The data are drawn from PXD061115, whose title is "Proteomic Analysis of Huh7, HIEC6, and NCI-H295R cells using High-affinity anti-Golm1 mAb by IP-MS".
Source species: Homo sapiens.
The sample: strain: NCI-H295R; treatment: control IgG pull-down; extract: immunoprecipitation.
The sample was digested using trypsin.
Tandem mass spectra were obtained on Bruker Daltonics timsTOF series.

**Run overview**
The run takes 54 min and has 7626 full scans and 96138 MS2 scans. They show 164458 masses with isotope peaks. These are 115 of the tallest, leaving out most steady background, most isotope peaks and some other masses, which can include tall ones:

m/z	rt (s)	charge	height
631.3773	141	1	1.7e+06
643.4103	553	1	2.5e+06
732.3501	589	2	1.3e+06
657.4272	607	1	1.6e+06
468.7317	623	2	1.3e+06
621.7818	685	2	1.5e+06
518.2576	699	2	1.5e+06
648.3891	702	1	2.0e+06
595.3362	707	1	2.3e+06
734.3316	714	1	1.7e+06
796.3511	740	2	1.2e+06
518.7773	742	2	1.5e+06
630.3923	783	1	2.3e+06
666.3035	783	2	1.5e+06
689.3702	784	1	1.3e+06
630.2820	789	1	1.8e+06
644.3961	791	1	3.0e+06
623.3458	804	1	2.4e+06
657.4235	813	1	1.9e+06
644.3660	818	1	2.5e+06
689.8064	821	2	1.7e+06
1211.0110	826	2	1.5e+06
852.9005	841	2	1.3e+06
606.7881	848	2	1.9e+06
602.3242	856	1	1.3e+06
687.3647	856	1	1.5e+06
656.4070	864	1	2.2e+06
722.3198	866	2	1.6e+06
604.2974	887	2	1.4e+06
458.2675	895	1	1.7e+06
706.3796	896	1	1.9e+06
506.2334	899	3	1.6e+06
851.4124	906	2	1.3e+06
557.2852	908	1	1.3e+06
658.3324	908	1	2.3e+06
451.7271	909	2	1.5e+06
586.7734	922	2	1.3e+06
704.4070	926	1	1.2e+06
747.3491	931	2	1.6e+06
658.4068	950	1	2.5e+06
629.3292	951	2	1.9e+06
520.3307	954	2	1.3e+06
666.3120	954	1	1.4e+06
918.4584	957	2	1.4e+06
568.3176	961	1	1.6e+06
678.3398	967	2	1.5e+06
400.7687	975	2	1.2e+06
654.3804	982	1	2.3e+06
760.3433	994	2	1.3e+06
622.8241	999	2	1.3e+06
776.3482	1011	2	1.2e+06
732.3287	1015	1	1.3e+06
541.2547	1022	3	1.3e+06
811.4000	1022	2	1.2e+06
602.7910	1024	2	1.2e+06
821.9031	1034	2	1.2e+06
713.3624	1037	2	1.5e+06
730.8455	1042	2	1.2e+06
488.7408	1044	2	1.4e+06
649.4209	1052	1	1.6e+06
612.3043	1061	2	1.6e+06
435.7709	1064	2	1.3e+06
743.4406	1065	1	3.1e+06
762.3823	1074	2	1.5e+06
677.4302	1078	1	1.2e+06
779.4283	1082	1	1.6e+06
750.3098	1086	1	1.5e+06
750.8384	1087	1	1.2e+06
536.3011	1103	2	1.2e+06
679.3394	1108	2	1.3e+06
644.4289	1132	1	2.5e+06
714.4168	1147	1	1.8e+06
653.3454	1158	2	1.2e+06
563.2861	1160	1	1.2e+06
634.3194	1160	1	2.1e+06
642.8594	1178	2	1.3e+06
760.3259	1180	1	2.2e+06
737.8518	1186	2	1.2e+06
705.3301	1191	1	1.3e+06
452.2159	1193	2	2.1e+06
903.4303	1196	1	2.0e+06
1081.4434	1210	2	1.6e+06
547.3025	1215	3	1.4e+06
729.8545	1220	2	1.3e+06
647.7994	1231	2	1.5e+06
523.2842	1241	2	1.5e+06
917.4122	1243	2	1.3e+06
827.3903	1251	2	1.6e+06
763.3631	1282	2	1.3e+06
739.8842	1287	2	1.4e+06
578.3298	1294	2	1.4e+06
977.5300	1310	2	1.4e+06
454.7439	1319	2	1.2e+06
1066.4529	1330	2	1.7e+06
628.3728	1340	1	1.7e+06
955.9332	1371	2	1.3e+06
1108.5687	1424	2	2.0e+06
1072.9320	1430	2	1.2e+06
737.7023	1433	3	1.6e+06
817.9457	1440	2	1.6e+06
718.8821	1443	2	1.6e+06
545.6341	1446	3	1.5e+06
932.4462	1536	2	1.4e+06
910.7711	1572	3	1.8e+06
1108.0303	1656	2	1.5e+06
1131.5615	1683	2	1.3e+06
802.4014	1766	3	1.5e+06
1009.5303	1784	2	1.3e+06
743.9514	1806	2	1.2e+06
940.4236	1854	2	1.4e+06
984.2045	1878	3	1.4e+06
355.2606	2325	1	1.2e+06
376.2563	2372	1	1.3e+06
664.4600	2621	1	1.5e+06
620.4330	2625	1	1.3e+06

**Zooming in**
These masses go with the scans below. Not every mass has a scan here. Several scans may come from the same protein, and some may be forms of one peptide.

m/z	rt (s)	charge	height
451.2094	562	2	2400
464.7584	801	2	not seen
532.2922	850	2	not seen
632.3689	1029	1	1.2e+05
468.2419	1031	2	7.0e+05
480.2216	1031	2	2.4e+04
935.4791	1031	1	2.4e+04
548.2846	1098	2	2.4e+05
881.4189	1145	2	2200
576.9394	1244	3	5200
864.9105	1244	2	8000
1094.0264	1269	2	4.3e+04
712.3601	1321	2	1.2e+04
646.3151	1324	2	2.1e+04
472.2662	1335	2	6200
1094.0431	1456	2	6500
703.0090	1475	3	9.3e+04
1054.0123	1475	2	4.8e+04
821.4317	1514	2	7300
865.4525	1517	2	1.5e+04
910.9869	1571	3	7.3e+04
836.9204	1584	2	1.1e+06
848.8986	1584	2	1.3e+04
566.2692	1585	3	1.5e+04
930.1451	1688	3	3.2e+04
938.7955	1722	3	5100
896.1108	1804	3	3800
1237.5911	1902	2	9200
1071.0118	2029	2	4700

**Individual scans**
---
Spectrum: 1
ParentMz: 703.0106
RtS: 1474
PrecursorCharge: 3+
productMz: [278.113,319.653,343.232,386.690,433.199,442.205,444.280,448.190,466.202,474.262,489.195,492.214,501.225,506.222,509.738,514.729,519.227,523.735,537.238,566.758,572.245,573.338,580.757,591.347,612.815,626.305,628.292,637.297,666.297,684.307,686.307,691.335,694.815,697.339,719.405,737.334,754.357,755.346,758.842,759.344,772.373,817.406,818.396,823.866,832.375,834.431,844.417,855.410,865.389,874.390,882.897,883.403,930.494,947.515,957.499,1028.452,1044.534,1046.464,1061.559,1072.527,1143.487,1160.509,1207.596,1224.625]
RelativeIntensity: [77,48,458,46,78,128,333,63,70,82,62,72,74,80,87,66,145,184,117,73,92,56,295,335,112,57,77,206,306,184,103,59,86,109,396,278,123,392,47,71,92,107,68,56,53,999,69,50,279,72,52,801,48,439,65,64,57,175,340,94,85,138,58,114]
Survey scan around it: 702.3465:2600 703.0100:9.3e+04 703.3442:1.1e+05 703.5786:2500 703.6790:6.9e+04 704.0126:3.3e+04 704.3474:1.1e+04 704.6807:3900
Proposed sequence: EGAAHAFAQYNLDQFTPVK
Estimated confidence: confident, 99%
Alternatives: nothing close
Fragment matches:
834.431  y7
883.403  b9
343.232  y3
947.515  y8
719.405  y6
755.346  b8
1061.559  y9
591.347  y5
444.280  y4
666.297  b7-H2O
580.757  b11++
865.389  b9-H2O
737.334  b8-H2O
637.297  b12++
684.307  b7
523.735  b10++
1046.464  b10
519.227  b6-H2O
1160.509  b11
442.205  b9++
537.238  b6
1224.625  y10
612.815  y10++
697.339  prec-NH3+++
817.406  y7-NH3
572.245  b11-NH3++
694.815  b13++
1143.487  b11-NH3
474.262  y8++
506.222  internal-YNLD
433.199  b9-H2O++
628.292  b12-H2O++
278.113  internal-YN
874.390  b16-NH3++
759.344  b14++ isotope
466.202  b5
514.729  b10-H2O++
1028.452  b10-H2O
448.190  b5-H2O
1207.596  y10-NH3
1044.534  y9-NH3
573.338  y5-H2O
823.866  b15-NH3++
832.375  b15++
882.897  b16++
855.410  a9
930.494  y8-NH3
758.842  b14++

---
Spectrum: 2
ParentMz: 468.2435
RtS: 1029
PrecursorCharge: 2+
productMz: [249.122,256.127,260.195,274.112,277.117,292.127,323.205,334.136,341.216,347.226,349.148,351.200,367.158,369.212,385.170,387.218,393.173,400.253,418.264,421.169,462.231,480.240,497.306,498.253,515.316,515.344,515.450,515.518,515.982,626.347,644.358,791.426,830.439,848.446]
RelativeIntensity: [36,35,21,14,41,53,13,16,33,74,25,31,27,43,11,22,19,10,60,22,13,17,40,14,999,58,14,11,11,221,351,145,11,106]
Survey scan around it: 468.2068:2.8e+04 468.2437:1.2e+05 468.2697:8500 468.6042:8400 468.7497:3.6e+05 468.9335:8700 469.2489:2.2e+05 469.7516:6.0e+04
Proposed sequence: SGFEPASLK
Estimated confidence: confident, 99%
Alternatives: nothing close
Fragment matches:
515.316  y5
644.358  y6
626.347  y6-H2O
791.426  y7
848.446  y8
347.226  y3
418.264  y4
292.127  b3
369.212  internal-PASL
277.117  internal-FE
497.306  y5-H2O
249.122  internal-FE-CO
256.127  internal-PAS
421.169  b4
260.195  y2
393.173  a4
334.136  internal-GFE
385.170  internal-EPAS
830.439  y8-H2O
400.253  y4-H2O

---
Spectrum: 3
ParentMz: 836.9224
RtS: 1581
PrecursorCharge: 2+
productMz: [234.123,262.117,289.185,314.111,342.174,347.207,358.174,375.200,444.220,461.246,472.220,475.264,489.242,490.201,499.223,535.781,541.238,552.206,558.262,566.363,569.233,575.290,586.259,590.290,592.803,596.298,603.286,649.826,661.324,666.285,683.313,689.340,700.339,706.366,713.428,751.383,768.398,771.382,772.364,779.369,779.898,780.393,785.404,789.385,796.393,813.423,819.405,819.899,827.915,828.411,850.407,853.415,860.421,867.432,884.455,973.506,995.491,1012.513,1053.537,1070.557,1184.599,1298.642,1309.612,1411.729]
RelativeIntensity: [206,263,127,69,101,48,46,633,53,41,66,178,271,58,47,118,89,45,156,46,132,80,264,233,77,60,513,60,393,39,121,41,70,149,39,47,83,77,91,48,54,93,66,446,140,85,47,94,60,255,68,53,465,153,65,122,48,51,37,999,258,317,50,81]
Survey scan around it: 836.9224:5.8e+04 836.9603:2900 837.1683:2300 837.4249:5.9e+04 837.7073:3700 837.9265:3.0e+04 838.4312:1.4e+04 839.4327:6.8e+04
Proposed sequence: NFINNPLAQADWAAK
Estimated confidence: confident, 99%
Alternatives: nothing close
Fragment matches:
1070.557  y10
375.200  b3
603.286  b5
860.421  y8
789.385  y7
661.324  y6
1298.642  y12
489.242  b4
586.259  b5-NH3
262.117  b2
1184.599  y11
828.411  prec-NH3++
590.290  y5
234.123  a2
475.264  y4
867.432  b8-NH3
706.366  y13++
796.393  b7-NH3
289.185  y3
973.506  y9
683.313  b6-NH3
535.781  y10++
342.174  internal-INN
780.393  y14++ isotope
772.364  y7-NH3
813.423  b7
1411.729  y13
575.290  a5
592.803  y11++
771.382  y7-H2O
700.339  b6
472.220  b4-NH3
884.455  b8
596.298  internal-PLAQAD
649.826  y12++
827.915  prec-H2O++
779.898  y14++
1012.513  b9
995.491  b9-NH3
347.207  a3
358.174  b3-NH3
461.246  a4
1053.537  y10-NH3

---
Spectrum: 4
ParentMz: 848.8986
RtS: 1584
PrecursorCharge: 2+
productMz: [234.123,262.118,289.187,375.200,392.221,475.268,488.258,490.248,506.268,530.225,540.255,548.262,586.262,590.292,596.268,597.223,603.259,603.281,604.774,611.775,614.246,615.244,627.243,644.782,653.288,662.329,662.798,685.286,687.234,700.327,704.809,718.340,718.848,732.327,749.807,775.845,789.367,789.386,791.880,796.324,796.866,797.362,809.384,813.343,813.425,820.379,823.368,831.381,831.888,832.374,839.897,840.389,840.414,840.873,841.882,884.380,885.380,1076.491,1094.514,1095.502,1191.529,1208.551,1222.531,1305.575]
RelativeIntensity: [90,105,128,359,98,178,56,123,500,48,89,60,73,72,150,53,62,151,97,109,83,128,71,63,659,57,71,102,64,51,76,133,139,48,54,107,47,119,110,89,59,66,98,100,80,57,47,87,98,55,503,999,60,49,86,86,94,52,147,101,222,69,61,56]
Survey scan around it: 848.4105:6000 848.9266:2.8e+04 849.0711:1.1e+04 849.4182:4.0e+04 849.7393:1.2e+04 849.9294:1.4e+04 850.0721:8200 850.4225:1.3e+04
Against scan 3, the neutral mass is about 23.95 Da heavier. Recurring here: scan 3's b2, b3, b5, b6, b7, y3 and y4. Shifted by that mass: that scan's y5 to 614.246, y6 to 685.286, y7 to 813.343, y8 to 884.380, y10 to 1094.514.
Proposed sequence: NFINNPLAQADWAAK, carrying an aluminium ion in place of three protons (+23.958 Da) at an undetermined site
Estimated confidence: fairly confident, 90%
Alternatives: nothing close
Fragment matches:
840.389  prec-NH3++
653.288  y12-NH3++
839.897  prec-H2O++
375.200  b3
1191.529  y11-NH3
475.268  y4
603.281  b5
596.268  y11-NH3++
1094.514  y10
718.340  y13++
289.187  y3
791.880  y14++
262.118  b2
685.286  y6
813.343  y7
604.774  y11++
885.380  y8 isotope
234.123  a2
796.324  y7-NH3
884.380  y8
614.246  y5
813.425  b7
586.262  b5-NH3
1208.551  y11
1222.531  b11
1305.575  y12-NH3
597.223  y5-NH3
1076.491  y10-H2O
700.327  b6

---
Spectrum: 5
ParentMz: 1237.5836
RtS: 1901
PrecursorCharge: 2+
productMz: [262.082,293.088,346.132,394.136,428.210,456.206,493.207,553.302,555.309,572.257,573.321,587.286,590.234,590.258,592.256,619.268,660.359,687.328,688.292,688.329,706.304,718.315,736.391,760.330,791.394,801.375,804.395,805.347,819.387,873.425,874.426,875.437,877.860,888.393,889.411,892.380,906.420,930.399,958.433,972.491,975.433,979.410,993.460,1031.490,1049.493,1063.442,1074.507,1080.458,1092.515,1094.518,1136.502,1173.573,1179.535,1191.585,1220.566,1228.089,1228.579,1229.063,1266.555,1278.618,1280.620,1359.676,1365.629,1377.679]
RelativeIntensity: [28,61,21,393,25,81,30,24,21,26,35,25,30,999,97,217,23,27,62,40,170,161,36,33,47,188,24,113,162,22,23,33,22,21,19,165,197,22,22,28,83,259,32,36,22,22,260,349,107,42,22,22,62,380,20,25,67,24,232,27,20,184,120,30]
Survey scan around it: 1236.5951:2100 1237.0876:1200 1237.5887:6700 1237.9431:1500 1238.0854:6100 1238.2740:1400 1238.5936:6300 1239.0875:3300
Proposed sequence: QSSGLYSLSSVVSVTSSSQPVTC[+57.0215]N
Estimated confidence: confident, 99%
Alternatives: nothing close
Fragment matches:
590.258  y5
394.136  y3
1191.585  b12-NH3
1080.458  y10
979.410  y9
1266.555  y12
619.268  b6-NH3
906.420  b9-NH3
706.304  b7-NH3
892.380  y8
819.387  b8-NH3
718.315  y6
1365.629  y13
805.347  y7
1092.515  b11-NH3
456.206  b5-NH3
1228.579  prec-H2O++
1179.535  y11
293.088  y2
493.207  y4
1377.679  b14-NH3
262.082  internal-TC[+57.0215]
1278.618  b13-NH3
1229.063  prec-NH3++
1063.442  y10-NH3

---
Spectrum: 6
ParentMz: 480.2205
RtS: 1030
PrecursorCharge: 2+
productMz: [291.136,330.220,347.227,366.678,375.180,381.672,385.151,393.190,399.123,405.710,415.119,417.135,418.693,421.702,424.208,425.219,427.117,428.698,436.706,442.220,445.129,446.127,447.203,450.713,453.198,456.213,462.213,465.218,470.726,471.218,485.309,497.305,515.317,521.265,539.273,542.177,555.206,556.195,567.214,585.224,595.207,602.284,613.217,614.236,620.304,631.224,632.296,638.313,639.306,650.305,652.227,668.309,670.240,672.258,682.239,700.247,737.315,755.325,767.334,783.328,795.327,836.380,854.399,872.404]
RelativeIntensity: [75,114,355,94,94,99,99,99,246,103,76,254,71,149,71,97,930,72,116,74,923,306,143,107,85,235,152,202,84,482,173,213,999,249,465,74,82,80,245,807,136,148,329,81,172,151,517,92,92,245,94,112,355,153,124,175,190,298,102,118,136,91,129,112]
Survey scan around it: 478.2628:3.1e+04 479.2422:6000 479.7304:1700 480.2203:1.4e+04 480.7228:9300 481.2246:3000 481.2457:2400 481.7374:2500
Against scan 2, the neutral mass is about 23.95 Da heavier. Recurring here: scan 2's y3 and y5. Moved by the same mass: scan 2's b4 to 445.129, y6 to 668.309, y8 to 872.404.
Proposed sequence: SGFEPASLK, carrying an aluminium ion in place of three protons (+23.958 Da) at an undetermined site
Estimated confidence: fairly confident, 90%
Alternatives: nothing close
Fragment matches:
515.317  y5
427.117  b4-H2O
445.129  b4
585.224  a6
471.218  prec-H2O++
347.227  y3
613.217  b6
417.135  a4
650.305  y6-H2O
497.305  y5-H2O
700.247  b7
672.258  a7
795.327  b8-H2O
595.207  b6-H2O
854.399  y8-H2O
682.239  b7-H2O
436.706  y8++
668.309  y6
872.404  y8
542.177  b5

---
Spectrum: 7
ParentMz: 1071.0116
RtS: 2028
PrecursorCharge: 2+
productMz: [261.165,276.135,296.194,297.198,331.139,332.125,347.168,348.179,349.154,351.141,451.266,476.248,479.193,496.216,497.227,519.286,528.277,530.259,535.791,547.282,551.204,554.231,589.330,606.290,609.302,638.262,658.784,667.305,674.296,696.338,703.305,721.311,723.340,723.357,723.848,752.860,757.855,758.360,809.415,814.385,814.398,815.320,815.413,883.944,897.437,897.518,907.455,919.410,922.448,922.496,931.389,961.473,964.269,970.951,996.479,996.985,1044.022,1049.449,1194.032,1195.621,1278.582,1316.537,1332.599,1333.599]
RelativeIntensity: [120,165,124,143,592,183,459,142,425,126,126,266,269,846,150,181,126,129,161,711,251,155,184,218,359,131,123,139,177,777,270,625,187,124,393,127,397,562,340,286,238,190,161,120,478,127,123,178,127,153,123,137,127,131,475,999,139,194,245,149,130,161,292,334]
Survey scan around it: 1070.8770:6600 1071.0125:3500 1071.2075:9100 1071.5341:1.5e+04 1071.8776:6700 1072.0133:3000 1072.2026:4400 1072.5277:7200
Proposed sequence: AVTGYNDPETGNIISLFQAM
Estimated confidence: fairly confident, 90%
Alternatives: nothing close
Fragment matches:
496.216  y4
696.338  y6
721.311  b7
331.139  y3-H2O
347.168  internal-FQA
349.154  y3
609.302  y5
809.415  y7
1333.599  b13 isotope
1332.599  b13
703.305  b7-H2O
479.193  y4-NH3
476.248  internal-SLFQ
606.290  b6
332.125  y3-NH3
922.496  y8

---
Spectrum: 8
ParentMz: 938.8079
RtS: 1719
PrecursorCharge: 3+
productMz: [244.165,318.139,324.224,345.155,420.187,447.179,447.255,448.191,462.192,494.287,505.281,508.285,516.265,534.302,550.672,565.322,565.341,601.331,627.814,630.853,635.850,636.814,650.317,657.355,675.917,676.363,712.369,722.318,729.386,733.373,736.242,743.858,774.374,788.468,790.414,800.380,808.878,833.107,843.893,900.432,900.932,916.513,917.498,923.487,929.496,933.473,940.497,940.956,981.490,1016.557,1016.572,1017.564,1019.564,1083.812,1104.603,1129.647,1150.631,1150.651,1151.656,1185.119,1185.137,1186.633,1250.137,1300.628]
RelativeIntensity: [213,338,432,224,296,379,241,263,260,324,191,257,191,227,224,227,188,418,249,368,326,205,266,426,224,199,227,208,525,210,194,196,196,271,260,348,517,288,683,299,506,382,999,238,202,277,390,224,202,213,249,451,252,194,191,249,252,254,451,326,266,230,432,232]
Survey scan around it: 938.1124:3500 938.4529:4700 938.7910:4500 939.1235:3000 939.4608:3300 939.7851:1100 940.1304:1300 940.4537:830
Proposed sequence: [+26.0157]-SGFEPASLKEEVGEEAIVELVENGKK
Estimated confidence: doubtful, 25%
Alternatives: nothing close
Fragment matches:
843.893  b16++
729.386  y13++
900.932  b17++ isotope
657.355  y6-NH3
916.513  y8
447.179  b4
318.139  b3
900.432  b17++
508.285  y9++
1300.628  b12
940.956  b18-H2O++
743.858  b14++

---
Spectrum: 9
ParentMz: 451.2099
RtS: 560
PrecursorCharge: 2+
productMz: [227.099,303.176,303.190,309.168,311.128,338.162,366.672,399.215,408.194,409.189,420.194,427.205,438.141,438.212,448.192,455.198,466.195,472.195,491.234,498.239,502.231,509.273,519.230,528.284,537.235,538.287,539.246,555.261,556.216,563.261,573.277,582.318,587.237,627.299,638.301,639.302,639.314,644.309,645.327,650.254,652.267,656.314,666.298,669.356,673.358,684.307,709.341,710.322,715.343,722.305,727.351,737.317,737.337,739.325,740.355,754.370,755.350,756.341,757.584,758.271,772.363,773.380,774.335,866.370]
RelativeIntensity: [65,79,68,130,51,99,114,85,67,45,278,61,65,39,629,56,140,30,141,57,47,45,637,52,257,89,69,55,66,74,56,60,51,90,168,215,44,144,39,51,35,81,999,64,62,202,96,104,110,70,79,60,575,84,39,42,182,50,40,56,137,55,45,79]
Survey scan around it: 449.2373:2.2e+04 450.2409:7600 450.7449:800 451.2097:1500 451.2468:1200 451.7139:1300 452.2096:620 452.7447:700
Against scan 1, the neutral mass is about 1205.60 Da lighter. The peaks in common include that scan's b5, b6, b7 and b8.
Proposed sequence: EGAAHAFAQ
Estimated confidence: confident, 99%
Alternatives: nothing close
Fragment matches:
666.298  b7-H2O
519.230  b6-H2O
448.192  b5-H2O
737.337  b8-H2O
537.235  b6
684.307  b7
755.350  b8
644.309  y6
466.195  b5
772.363  y8
715.343  y7
627.299  y6-NH3
656.314  a7
727.351  a8
427.205  internal-AHAF
573.277  y5
311.128  b4-H2O

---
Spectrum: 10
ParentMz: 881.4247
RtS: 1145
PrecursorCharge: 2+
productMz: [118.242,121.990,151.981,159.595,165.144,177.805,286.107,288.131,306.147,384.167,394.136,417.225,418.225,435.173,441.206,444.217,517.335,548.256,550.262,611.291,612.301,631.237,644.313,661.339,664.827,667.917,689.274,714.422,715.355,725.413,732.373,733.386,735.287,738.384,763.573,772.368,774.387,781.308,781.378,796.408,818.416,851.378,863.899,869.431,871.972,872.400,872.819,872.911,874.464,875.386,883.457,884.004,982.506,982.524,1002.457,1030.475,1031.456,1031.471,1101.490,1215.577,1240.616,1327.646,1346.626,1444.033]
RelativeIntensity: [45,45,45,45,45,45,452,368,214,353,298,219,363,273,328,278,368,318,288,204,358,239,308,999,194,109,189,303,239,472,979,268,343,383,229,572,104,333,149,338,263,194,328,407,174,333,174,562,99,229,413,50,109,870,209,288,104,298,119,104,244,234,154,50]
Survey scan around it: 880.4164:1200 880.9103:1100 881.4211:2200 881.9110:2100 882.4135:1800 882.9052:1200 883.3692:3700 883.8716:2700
Proposed sequence: AFSESGSNLHALMNQR
Estimated confidence: fairly confident, 90%
Alternatives: nothing close
Fragment matches:
661.339  y5
732.373  y6
982.524  y8
772.368  y14++
872.911  prec-NH3++
869.431  y7
288.131  b3-H2O
612.301  y11-NH3++
872.400  prec-H2O++
548.256  y4
644.313  y5-NH3
1031.471  b10 isotope
1030.475  b10
1240.616  y11
715.355  y6-NH3
1327.646  y12
875.386  b9-H2O
417.225  y3
306.147  b3
1002.457  a10
1101.490  b11

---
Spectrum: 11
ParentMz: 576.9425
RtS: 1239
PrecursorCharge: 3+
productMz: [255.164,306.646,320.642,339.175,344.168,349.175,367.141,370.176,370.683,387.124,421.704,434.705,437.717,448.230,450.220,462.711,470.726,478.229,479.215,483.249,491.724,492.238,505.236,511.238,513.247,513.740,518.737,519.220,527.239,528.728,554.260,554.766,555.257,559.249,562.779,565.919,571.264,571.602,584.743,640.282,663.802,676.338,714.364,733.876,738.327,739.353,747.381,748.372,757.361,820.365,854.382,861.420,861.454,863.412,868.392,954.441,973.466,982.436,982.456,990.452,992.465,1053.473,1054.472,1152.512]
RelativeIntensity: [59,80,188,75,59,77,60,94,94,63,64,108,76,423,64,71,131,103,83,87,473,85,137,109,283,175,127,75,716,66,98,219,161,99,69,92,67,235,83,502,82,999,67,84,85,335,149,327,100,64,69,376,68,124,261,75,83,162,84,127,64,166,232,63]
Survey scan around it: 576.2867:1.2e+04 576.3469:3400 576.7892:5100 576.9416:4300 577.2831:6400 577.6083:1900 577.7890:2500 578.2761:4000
Proposed sequence: PRPC[+57.0215]EVENAVESWR
Estimated confidence: confident, 99%
Alternatives: nothing close
Fragment matches:
676.338  y5
527.239  b9++
640.282  b5
491.724  b8++
448.230  y3
861.420  y7
739.353  b6
868.392  b7
320.642  b5++
1053.473  b9
982.436  b8
747.381  y6
518.737  b9-NH3++
990.452  y8
511.238  b4
434.705  b7++
559.249  y4-H2O
370.176  b6++
483.249  a4
738.327  y12++
954.441  a8
571.264  prec-NH3+++
344.168  y2-NH3

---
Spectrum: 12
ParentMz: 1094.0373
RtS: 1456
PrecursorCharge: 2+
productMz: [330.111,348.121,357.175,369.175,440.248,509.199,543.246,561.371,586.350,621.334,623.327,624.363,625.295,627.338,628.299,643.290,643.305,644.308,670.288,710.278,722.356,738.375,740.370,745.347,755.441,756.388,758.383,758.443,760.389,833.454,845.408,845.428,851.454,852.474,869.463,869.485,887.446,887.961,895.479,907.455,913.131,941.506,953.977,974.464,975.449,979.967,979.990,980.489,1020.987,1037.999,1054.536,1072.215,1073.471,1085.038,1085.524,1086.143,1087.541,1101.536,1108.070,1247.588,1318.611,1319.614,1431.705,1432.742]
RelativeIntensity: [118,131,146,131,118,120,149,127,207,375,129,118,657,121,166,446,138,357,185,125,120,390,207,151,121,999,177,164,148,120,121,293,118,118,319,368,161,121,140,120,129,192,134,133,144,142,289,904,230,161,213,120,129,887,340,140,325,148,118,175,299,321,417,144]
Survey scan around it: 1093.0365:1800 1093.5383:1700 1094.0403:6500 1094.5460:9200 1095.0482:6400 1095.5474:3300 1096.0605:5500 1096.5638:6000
Proposed sequence: IDGQQTIIAC[+57.0215]IESHQFQAK
Estimated confidence: confident, 99%
Alternatives: nothing close
Fragment matches:
756.388  b7
1085.038  prec-H2O++
625.295  b6-H2O
1431.705  y12
738.375  b7-H2O
621.334  y5
1085.524  prec-NH3++
1087.541  y9
1319.614  y11 isotope
869.463  b8
1318.611  y11
845.428  y7
979.990  y17++
1020.987  b18++
758.383  y6
1247.588  y10
887.446  y15++
643.305  b6
974.464  y8
851.454  b8-H2O

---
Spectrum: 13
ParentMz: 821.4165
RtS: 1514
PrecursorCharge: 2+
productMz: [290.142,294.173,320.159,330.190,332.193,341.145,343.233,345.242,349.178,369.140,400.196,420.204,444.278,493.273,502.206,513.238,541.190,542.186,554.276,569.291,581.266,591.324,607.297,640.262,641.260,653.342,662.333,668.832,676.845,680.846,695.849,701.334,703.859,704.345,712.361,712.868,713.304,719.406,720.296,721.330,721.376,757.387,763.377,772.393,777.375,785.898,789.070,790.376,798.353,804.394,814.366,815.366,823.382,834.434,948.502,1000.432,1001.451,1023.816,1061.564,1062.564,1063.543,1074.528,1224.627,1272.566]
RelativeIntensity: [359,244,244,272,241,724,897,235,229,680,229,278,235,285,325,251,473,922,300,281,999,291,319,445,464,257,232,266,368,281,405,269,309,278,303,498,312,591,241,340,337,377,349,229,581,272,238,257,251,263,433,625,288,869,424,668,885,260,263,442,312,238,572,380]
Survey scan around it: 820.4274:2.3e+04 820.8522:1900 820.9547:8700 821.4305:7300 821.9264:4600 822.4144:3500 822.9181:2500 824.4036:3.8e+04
Compared with scan 1, this peptide measures about 465.19 Da lighter. The peaks in common include that scan's y3, y4, y6, y7, y9 and y10. Shifted by that mass: that scan's b10 to 581.266 (b5 here).
Proposed sequence: AFAQYNLDQFTPVK
Estimated confidence: confident, 99%
Alternatives: nothing close
Fragment matches:
581.266  b5
343.233  y3
834.434  y7
719.406  y6
777.375  y13-NH3++
1224.627  y10
712.868  y12++ isotope
676.845  y11++
703.859  y12-NH3++
712.361  y12++
785.898  y13++
1061.564  y9
790.376  b7-H2O
444.278  y4
400.196  b4-H2O

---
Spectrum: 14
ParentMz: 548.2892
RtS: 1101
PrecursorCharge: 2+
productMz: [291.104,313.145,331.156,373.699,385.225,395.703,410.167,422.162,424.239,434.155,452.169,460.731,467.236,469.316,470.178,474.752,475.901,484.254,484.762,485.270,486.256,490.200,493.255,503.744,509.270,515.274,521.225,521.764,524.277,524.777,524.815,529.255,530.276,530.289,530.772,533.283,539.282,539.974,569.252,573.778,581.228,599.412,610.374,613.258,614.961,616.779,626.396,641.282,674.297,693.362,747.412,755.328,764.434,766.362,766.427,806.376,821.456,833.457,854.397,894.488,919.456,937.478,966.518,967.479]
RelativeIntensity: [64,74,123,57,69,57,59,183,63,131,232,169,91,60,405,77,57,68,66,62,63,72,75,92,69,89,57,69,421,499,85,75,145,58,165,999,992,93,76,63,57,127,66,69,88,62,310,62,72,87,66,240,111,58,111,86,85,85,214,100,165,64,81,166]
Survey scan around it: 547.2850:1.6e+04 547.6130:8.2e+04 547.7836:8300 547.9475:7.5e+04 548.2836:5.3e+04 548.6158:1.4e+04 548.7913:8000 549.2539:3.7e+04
Proposed sequence: KLVWVPSDK with an aluminium ion in place of three protons (+23.958 Da); the site is not settled
Estimated confidence: fairly confident, 90%
Alternatives: nothing close
Fragment matches:
539.282  prec-H2O++
470.178  y4
626.396  b5
755.328  y6
452.169  y4-H2O
854.397  y7
967.479  y8
569.252  y5
385.225  internal-VWV
484.254  y8++

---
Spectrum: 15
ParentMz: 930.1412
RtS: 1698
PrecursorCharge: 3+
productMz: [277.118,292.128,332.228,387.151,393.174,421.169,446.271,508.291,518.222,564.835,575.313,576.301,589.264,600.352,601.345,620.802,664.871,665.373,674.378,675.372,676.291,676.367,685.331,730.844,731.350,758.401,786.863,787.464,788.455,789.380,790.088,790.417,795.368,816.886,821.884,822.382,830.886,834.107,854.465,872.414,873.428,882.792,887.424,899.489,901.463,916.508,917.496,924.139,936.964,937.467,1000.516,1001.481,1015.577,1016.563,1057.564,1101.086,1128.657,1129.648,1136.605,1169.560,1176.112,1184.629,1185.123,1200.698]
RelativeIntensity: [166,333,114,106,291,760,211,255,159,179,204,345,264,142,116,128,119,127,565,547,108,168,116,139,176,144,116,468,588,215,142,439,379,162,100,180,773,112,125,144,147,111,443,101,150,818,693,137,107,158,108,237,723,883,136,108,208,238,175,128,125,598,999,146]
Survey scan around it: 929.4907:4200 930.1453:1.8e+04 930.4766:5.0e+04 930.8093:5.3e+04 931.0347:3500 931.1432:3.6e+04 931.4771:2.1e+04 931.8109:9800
Proposed sequence: SGFEPASLKEEVGEEAIVELVENGKK
Estimated confidence: confident, 99%
Alternatives: nothing close
Fragment matches:
1185.123  y22++ isotope
916.508  y8
830.886  b16++
421.169  b4
1015.577  y9
1184.629  y22++
674.378  y6
787.464  y7
887.424  b17++
795.368  b15++
292.128  b3
393.174  a4
589.264  b6
508.291  y9++
1001.481  b19++
789.380  b8
446.271  y4
1128.657  y10
575.313  y5
822.382  b16-H2O++ isotope
564.835  y10++
731.350  b14++ isotope
277.118  internal-FE
518.222  b5
937.467  b18++ isotope
600.352  y11++
730.844  b14++
924.139  prec-H2O+++
665.373  y12++ isotope
1176.112  y22-NH3++
664.871  y12++
332.228  y3
676.291  b7
1000.516  y18++
936.964  b18++
387.151  internal-GEEA
899.489  y8-NH3
821.884  b16-H2O++

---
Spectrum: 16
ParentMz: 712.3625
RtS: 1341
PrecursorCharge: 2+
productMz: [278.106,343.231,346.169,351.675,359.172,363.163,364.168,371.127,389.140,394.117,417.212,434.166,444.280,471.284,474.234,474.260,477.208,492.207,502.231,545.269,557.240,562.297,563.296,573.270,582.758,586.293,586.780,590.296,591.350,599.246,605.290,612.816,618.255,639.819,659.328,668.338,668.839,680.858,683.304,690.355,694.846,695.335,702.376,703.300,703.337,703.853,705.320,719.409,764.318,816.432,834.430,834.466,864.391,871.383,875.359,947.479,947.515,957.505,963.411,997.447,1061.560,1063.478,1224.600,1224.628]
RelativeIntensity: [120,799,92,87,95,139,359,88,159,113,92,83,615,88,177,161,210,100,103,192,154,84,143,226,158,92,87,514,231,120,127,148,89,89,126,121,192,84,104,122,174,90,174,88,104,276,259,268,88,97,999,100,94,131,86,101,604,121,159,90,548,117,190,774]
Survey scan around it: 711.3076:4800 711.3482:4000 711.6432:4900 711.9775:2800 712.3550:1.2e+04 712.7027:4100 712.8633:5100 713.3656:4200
Against scan 13, this peptide measures about 218.11 Da lighter. The peaks in common include that scan's y3, y4, y6, y7, y9 and y10. Moved by the same mass: scan 13's b5 to 363.163 (b3 here).
Proposed sequence: AQYNLDQFTPVK
Estimated confidence: confident, 99%
Alternatives: nothing close
Fragment matches:
834.430  y7
343.231  y3
1224.628  y10
444.280  y4
947.515  y8
1061.560  y9
590.296  b5
703.853  prec-NH3++
719.409  y6
705.320  b6
591.350  y5
573.270  b5-NH3
477.208  b4
668.839  y11-NH3++ isotope
474.234  internal-QFTP
702.376  y6-NH3
474.260  y8++
963.411  b8-NH3
612.816  y10++
363.163  b3
668.338  y11-NH3++
1063.478  b9-H2O
492.207  internal-DQFT
816.432  y7-H2O
562.297  a5

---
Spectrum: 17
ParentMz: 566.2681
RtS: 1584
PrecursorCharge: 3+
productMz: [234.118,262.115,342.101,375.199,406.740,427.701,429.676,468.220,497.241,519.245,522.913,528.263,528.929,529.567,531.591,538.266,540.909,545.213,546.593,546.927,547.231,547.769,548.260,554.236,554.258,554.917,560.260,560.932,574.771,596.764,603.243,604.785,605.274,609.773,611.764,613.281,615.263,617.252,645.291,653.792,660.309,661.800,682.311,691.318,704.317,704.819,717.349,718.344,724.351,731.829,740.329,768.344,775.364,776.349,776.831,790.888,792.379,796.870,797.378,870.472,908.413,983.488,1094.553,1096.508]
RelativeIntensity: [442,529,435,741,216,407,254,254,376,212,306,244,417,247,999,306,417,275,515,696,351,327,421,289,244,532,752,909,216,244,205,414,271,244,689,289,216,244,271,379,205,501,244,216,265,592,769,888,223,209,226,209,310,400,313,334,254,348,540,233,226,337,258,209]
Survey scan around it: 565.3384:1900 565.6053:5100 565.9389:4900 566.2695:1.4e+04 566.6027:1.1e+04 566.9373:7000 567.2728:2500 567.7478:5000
The same neutral mass and time as scan 4, whose b2, b3, y11++ and y13++ are here too. So it is probably the same peptide, although on its own this scan gives no match.
Proposed sequence: unassigned

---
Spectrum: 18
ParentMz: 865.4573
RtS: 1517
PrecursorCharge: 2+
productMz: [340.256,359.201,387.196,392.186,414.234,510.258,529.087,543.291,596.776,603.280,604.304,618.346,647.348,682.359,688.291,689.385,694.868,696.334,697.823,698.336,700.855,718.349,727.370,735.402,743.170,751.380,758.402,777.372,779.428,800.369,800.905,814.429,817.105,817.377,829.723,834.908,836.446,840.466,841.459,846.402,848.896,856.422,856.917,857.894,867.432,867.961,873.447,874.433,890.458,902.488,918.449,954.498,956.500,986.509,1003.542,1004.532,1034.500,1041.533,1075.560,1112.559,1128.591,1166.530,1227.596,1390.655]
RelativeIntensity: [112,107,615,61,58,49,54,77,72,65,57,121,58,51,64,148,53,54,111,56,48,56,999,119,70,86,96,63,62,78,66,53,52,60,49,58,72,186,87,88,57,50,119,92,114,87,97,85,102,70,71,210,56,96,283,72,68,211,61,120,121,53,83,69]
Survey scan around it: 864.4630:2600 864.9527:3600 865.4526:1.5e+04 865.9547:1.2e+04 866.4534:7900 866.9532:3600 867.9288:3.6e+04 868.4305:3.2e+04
Proposed sequence: LLIYDASNLET[-18.0106]GVPSR
Estimated confidence: tentative, 55%
Alternatives: LLIYDASNLE[-18.0106]TGVPSR (doubtful, 30%)
Fragment matches for the first candidate:
727.370  y7
1003.542  b9
1041.533  y10
954.498  y9
840.466  y8
689.385  b6
618.346  b5
1112.559  y11
340.256  b3
359.201  y3
890.458  b8
758.402  b7-H2O
986.509  b9-NH3
1227.596  y12
1390.655  y13

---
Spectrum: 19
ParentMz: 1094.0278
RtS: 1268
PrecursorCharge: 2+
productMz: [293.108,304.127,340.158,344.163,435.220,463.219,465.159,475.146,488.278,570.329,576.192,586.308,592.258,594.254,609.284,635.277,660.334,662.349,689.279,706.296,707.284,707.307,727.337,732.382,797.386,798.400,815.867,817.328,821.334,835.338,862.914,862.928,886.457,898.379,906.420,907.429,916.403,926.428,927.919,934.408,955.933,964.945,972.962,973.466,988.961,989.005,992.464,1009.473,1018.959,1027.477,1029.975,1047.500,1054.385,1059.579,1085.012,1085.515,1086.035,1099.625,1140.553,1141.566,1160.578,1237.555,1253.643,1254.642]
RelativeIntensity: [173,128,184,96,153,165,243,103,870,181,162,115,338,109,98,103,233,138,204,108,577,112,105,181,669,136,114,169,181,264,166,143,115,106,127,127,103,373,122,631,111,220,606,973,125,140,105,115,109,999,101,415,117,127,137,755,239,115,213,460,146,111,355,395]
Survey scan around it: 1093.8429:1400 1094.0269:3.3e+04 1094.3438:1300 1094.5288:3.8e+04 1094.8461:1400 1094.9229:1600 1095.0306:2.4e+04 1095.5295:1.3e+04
Proposed sequence: IEGYEDQVLITEHGDLGNGK
Estimated confidence: confident, 99%
Alternatives: nothing close
Fragment matches:
1027.477  y10
973.466  y18++ isotope
488.278  y5
1085.515  prec-NH3++
797.386  y8
934.408  b8
972.962  y18++
707.284  b6
1047.500  b9
1254.642  y12 isotope
926.428  y9
1253.643  y12
592.258  b5
835.338  b7
465.159  internal-GYED
660.334  y7
1140.553  y11
689.279  b6-H2O
732.382  y14-NH3++
817.328  b7-H2O
463.219  b4
435.220  a4
1160.578  b10
862.928  y16++
1085.012  prec-H2O++
798.400  y15++
906.420  a8
907.429  a8 isotope
1009.473  y10-H2O
992.464  b18++
916.403  b8-H2O

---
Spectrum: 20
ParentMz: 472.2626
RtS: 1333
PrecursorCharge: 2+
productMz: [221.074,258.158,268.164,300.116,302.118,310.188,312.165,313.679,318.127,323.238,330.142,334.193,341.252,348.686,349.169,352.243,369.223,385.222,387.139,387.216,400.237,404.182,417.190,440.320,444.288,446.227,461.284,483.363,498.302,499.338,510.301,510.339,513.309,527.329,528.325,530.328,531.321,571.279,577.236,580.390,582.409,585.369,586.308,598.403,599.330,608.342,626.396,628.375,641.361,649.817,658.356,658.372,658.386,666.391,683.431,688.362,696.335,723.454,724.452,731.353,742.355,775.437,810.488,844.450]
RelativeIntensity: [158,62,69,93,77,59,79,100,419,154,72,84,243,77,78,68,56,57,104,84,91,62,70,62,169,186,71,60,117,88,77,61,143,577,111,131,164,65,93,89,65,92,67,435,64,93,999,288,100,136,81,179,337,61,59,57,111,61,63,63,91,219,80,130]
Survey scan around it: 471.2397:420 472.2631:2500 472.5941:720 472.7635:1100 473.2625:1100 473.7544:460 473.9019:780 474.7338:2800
Compared with scan 14, the neutral mass is about 152.05 Da lighter. Recurring here: scan 14's b5. Moved by the same mass: that scan's y4 to 318.127 (y3 here), y5 to 417.190 (y4 here).
Proposed sequence: KLVWVPSD
Estimated confidence: confident, 98%
Alternatives: nothing close
Fragment matches:
626.396  b5
527.329  b4
598.403  a5
318.127  y3
341.252  b3
221.074  y2
323.238  b3-H2O
498.302  internal-LVWV
300.116  y3-H2O
499.338  a4
810.488  b7
510.301  b4-NH3
417.190  y4
723.454  b6
385.222  internal-VWV

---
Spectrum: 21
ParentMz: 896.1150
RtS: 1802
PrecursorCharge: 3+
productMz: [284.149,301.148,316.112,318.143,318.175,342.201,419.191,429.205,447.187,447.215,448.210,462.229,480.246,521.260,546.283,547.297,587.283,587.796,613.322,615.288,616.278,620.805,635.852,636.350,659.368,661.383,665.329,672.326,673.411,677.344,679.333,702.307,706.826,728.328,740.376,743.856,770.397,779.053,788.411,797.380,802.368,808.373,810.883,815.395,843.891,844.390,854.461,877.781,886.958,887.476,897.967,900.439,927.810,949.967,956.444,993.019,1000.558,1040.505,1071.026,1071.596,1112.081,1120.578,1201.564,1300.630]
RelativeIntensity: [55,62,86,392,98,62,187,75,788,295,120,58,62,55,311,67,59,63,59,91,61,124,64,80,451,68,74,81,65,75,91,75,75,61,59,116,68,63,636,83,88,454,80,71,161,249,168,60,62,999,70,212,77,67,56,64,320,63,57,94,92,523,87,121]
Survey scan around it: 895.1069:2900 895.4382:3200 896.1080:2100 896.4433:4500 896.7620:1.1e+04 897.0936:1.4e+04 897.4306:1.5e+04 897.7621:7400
Proposed sequence: [+26.0157]-SGFEPASLKEEVGEEAIVELVENGK
Estimated confidence: leaning, 80%
Alternatives: nothing close
Fragment matches:
887.476  y8
447.187  b4
788.411  y7
1120.578  b21++
808.373  b15++
659.368  y6
318.143  b3
1000.558  y9
546.283  y5
447.215  y4
844.390  b16++ isotope
900.439  b17++
419.191  a4
843.891  b16++
1300.630  b12
743.856  b14++
318.175  y3
1071.596  y10
1112.081  y21-NH3++
679.333  b13++
1201.564  b11
316.112  internal-GEE
797.380  b8-H2O
429.205  y4-H2O
702.307  b7
815.395  b8
770.397  y7-H2O
949.967  b18++
993.019  y18++
301.148  y3-NH3
342.201  internal-IVE
1071.026  b20++

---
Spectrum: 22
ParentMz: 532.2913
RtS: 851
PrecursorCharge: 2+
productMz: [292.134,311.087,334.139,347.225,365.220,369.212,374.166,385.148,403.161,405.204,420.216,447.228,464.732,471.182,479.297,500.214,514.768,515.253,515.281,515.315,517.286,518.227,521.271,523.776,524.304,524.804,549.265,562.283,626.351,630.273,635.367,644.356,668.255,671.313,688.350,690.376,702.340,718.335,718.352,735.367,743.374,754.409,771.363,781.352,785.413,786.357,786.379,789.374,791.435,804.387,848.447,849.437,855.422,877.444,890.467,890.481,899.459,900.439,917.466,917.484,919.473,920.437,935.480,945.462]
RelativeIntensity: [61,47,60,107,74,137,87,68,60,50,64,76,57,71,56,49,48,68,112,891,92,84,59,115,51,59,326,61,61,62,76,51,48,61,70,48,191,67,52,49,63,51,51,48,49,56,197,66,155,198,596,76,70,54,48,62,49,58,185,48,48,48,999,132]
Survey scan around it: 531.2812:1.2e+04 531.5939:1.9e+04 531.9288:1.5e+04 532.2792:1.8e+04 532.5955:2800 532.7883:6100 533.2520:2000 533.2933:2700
Compared with scan 2, this peptide measures about 128.10 Da heavier. The peaks in common include scan 2's y3, y5, y6, y7 and y8. Shifted by that mass: scan 2's b3 to 420.216 (b4 here), b4 to 549.265 (b5 here).
Proposed sequence: KSGFEPASLK
Estimated confidence: confident, 99%
Alternatives: nothing close
Fragment matches:
935.480  y9
515.315  y5
848.447  y8
549.265  b5
804.387  b8
786.379  b8-H2O
917.466  b9
791.435  y7
369.212  internal-PASL
523.776  prec-NH3++
347.225  y3
374.166  internal-FEP
420.216  b4
626.351  y6-H2O
334.139  internal-GFE
521.271  a5
900.439  b9-NH3
644.356  y6
899.459  b9-H2O

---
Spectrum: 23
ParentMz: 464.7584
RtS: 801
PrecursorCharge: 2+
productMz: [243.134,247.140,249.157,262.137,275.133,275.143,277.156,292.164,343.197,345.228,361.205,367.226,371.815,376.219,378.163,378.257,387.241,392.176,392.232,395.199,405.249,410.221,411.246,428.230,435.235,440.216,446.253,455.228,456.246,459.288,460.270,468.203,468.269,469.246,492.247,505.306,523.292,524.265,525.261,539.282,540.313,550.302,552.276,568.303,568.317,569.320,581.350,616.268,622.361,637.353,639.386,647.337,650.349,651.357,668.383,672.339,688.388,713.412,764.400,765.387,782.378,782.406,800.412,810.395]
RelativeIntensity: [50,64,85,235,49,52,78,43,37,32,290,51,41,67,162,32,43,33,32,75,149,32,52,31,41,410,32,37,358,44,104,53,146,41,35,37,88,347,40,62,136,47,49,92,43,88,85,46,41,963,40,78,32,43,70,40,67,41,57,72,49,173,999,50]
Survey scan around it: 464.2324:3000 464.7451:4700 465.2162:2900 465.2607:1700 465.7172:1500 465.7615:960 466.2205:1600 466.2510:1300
Proposed sequence: KYLYVDK
Estimated confidence: confident, 99%
Alternatives: nothing close
Fragment matches:
800.412  y6
637.353  y5
440.216  internal-YLY
456.246  prec-NH3++
524.265  y4
361.205  y3
262.137  y2
782.406  b6
378.163  internal-YVD
405.249  b3
540.313  a4
249.157  internal-YL-CO
277.156  internal-YL
765.387  b6-NH3
376.219  internal-LYV
539.282  internal-YLYV
764.400  b6-H2O
275.143  b2-NH3
550.302  b4-H2O
387.241  b3-H2O
568.317  b4
292.164  b2
343.197  y3-H2O
650.349  b5-NH3

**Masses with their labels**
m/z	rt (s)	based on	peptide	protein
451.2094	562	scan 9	EGAAHAFAQ	CAPZA2 (or a close relative)
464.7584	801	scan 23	KYLYVDK	MYH9
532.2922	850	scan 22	KSGFEPASLK	MYH9
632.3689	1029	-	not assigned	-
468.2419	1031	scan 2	SGFEPASLK	MYH9
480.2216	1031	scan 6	SGFEPASLK and an aluminium ion in place of three protons (+23.958 Da), position not fixed by the fragments	MYH9
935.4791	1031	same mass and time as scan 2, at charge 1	SGFEPASLK	MYH9
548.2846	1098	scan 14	KLVWVPSDK, carrying an aluminium ion in place of three protons (+23.958 Da) at an undetermined site	MYH9
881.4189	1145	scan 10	AFSESGSNLHALMNQR	ARHGAP11A
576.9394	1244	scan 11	PRPC[+57.0215]EVENAVESWR	CAPZA2
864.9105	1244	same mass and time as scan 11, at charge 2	PRPC[+57.0215]EVENAVESWR	CAPZA2
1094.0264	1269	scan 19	IEGYEDQVLITEHGDLGNGK	CAPZA2
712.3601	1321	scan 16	AQYNLDQFTPVK	CAPZA2
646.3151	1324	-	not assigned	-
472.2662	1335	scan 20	KLVWVPSD	MYH9
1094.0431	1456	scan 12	IDGQQTIIAC[+57.0215]IESHQFQAK	CAPZA2
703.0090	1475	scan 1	EGAAHAFAQYNLDQFTPVK	CAPZA2
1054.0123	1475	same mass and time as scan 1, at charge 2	EGAAHAFAQYNLDQFTPVK	CAPZA2
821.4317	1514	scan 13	AFAQYNLDQFTPVK	CAPZA2
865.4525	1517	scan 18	LLIYDASNLET[-18.0106]GVPSR (site uncertain)	IGKV1-33
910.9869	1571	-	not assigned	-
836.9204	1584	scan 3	NFINNPLAQADWAAK	MYH9
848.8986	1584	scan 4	NFINNPLAQADWAAK + an aluminium ion in place of three protons (+23.958 Da) (site open)	MYH9
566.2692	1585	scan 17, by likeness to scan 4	NFINNPLAQADWAAK plus an aluminium ion in place of three protons (+23.958 Da), site not determined	MYH9
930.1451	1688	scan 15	SGFEPASLKEEVGEEAIVELVENGKK	MYH9
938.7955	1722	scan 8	[+26.0157]-SGFEPASLKEEVGEEAIVELVENGKK (only a guess)	MYH9, if the peptide is right
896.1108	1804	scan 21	[+26.0157]-SGFEPASLKEEVGEEAIVELVENGK (uncertain)	MYH9, if the peptide is right
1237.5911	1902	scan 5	QSSGLYSLSSVVSVTSSSQPVTC[+57.0215]N	-
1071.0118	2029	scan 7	AVTGYNDPETGNIISLFQAM	DSP

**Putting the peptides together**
- Scans 1, 9, 11, 12, 13, 16 and 19: 7 peptides of F-actin-capping protein subunit alpha-2 (CAPZA2, P47755). These scans cover residues 48-86, 108-121 and 148-166 of its 286 residues. 1 of the peptides could also come from a close relative.
- Scans 2, 3, 4, 6, 14, 15, 20, 22 and 23: 7 peptides of Myosin-9 (MYH9, P35579). These scans cover residues 8-64 of its 1960 residues. Scans 8 and 21 may belong here too.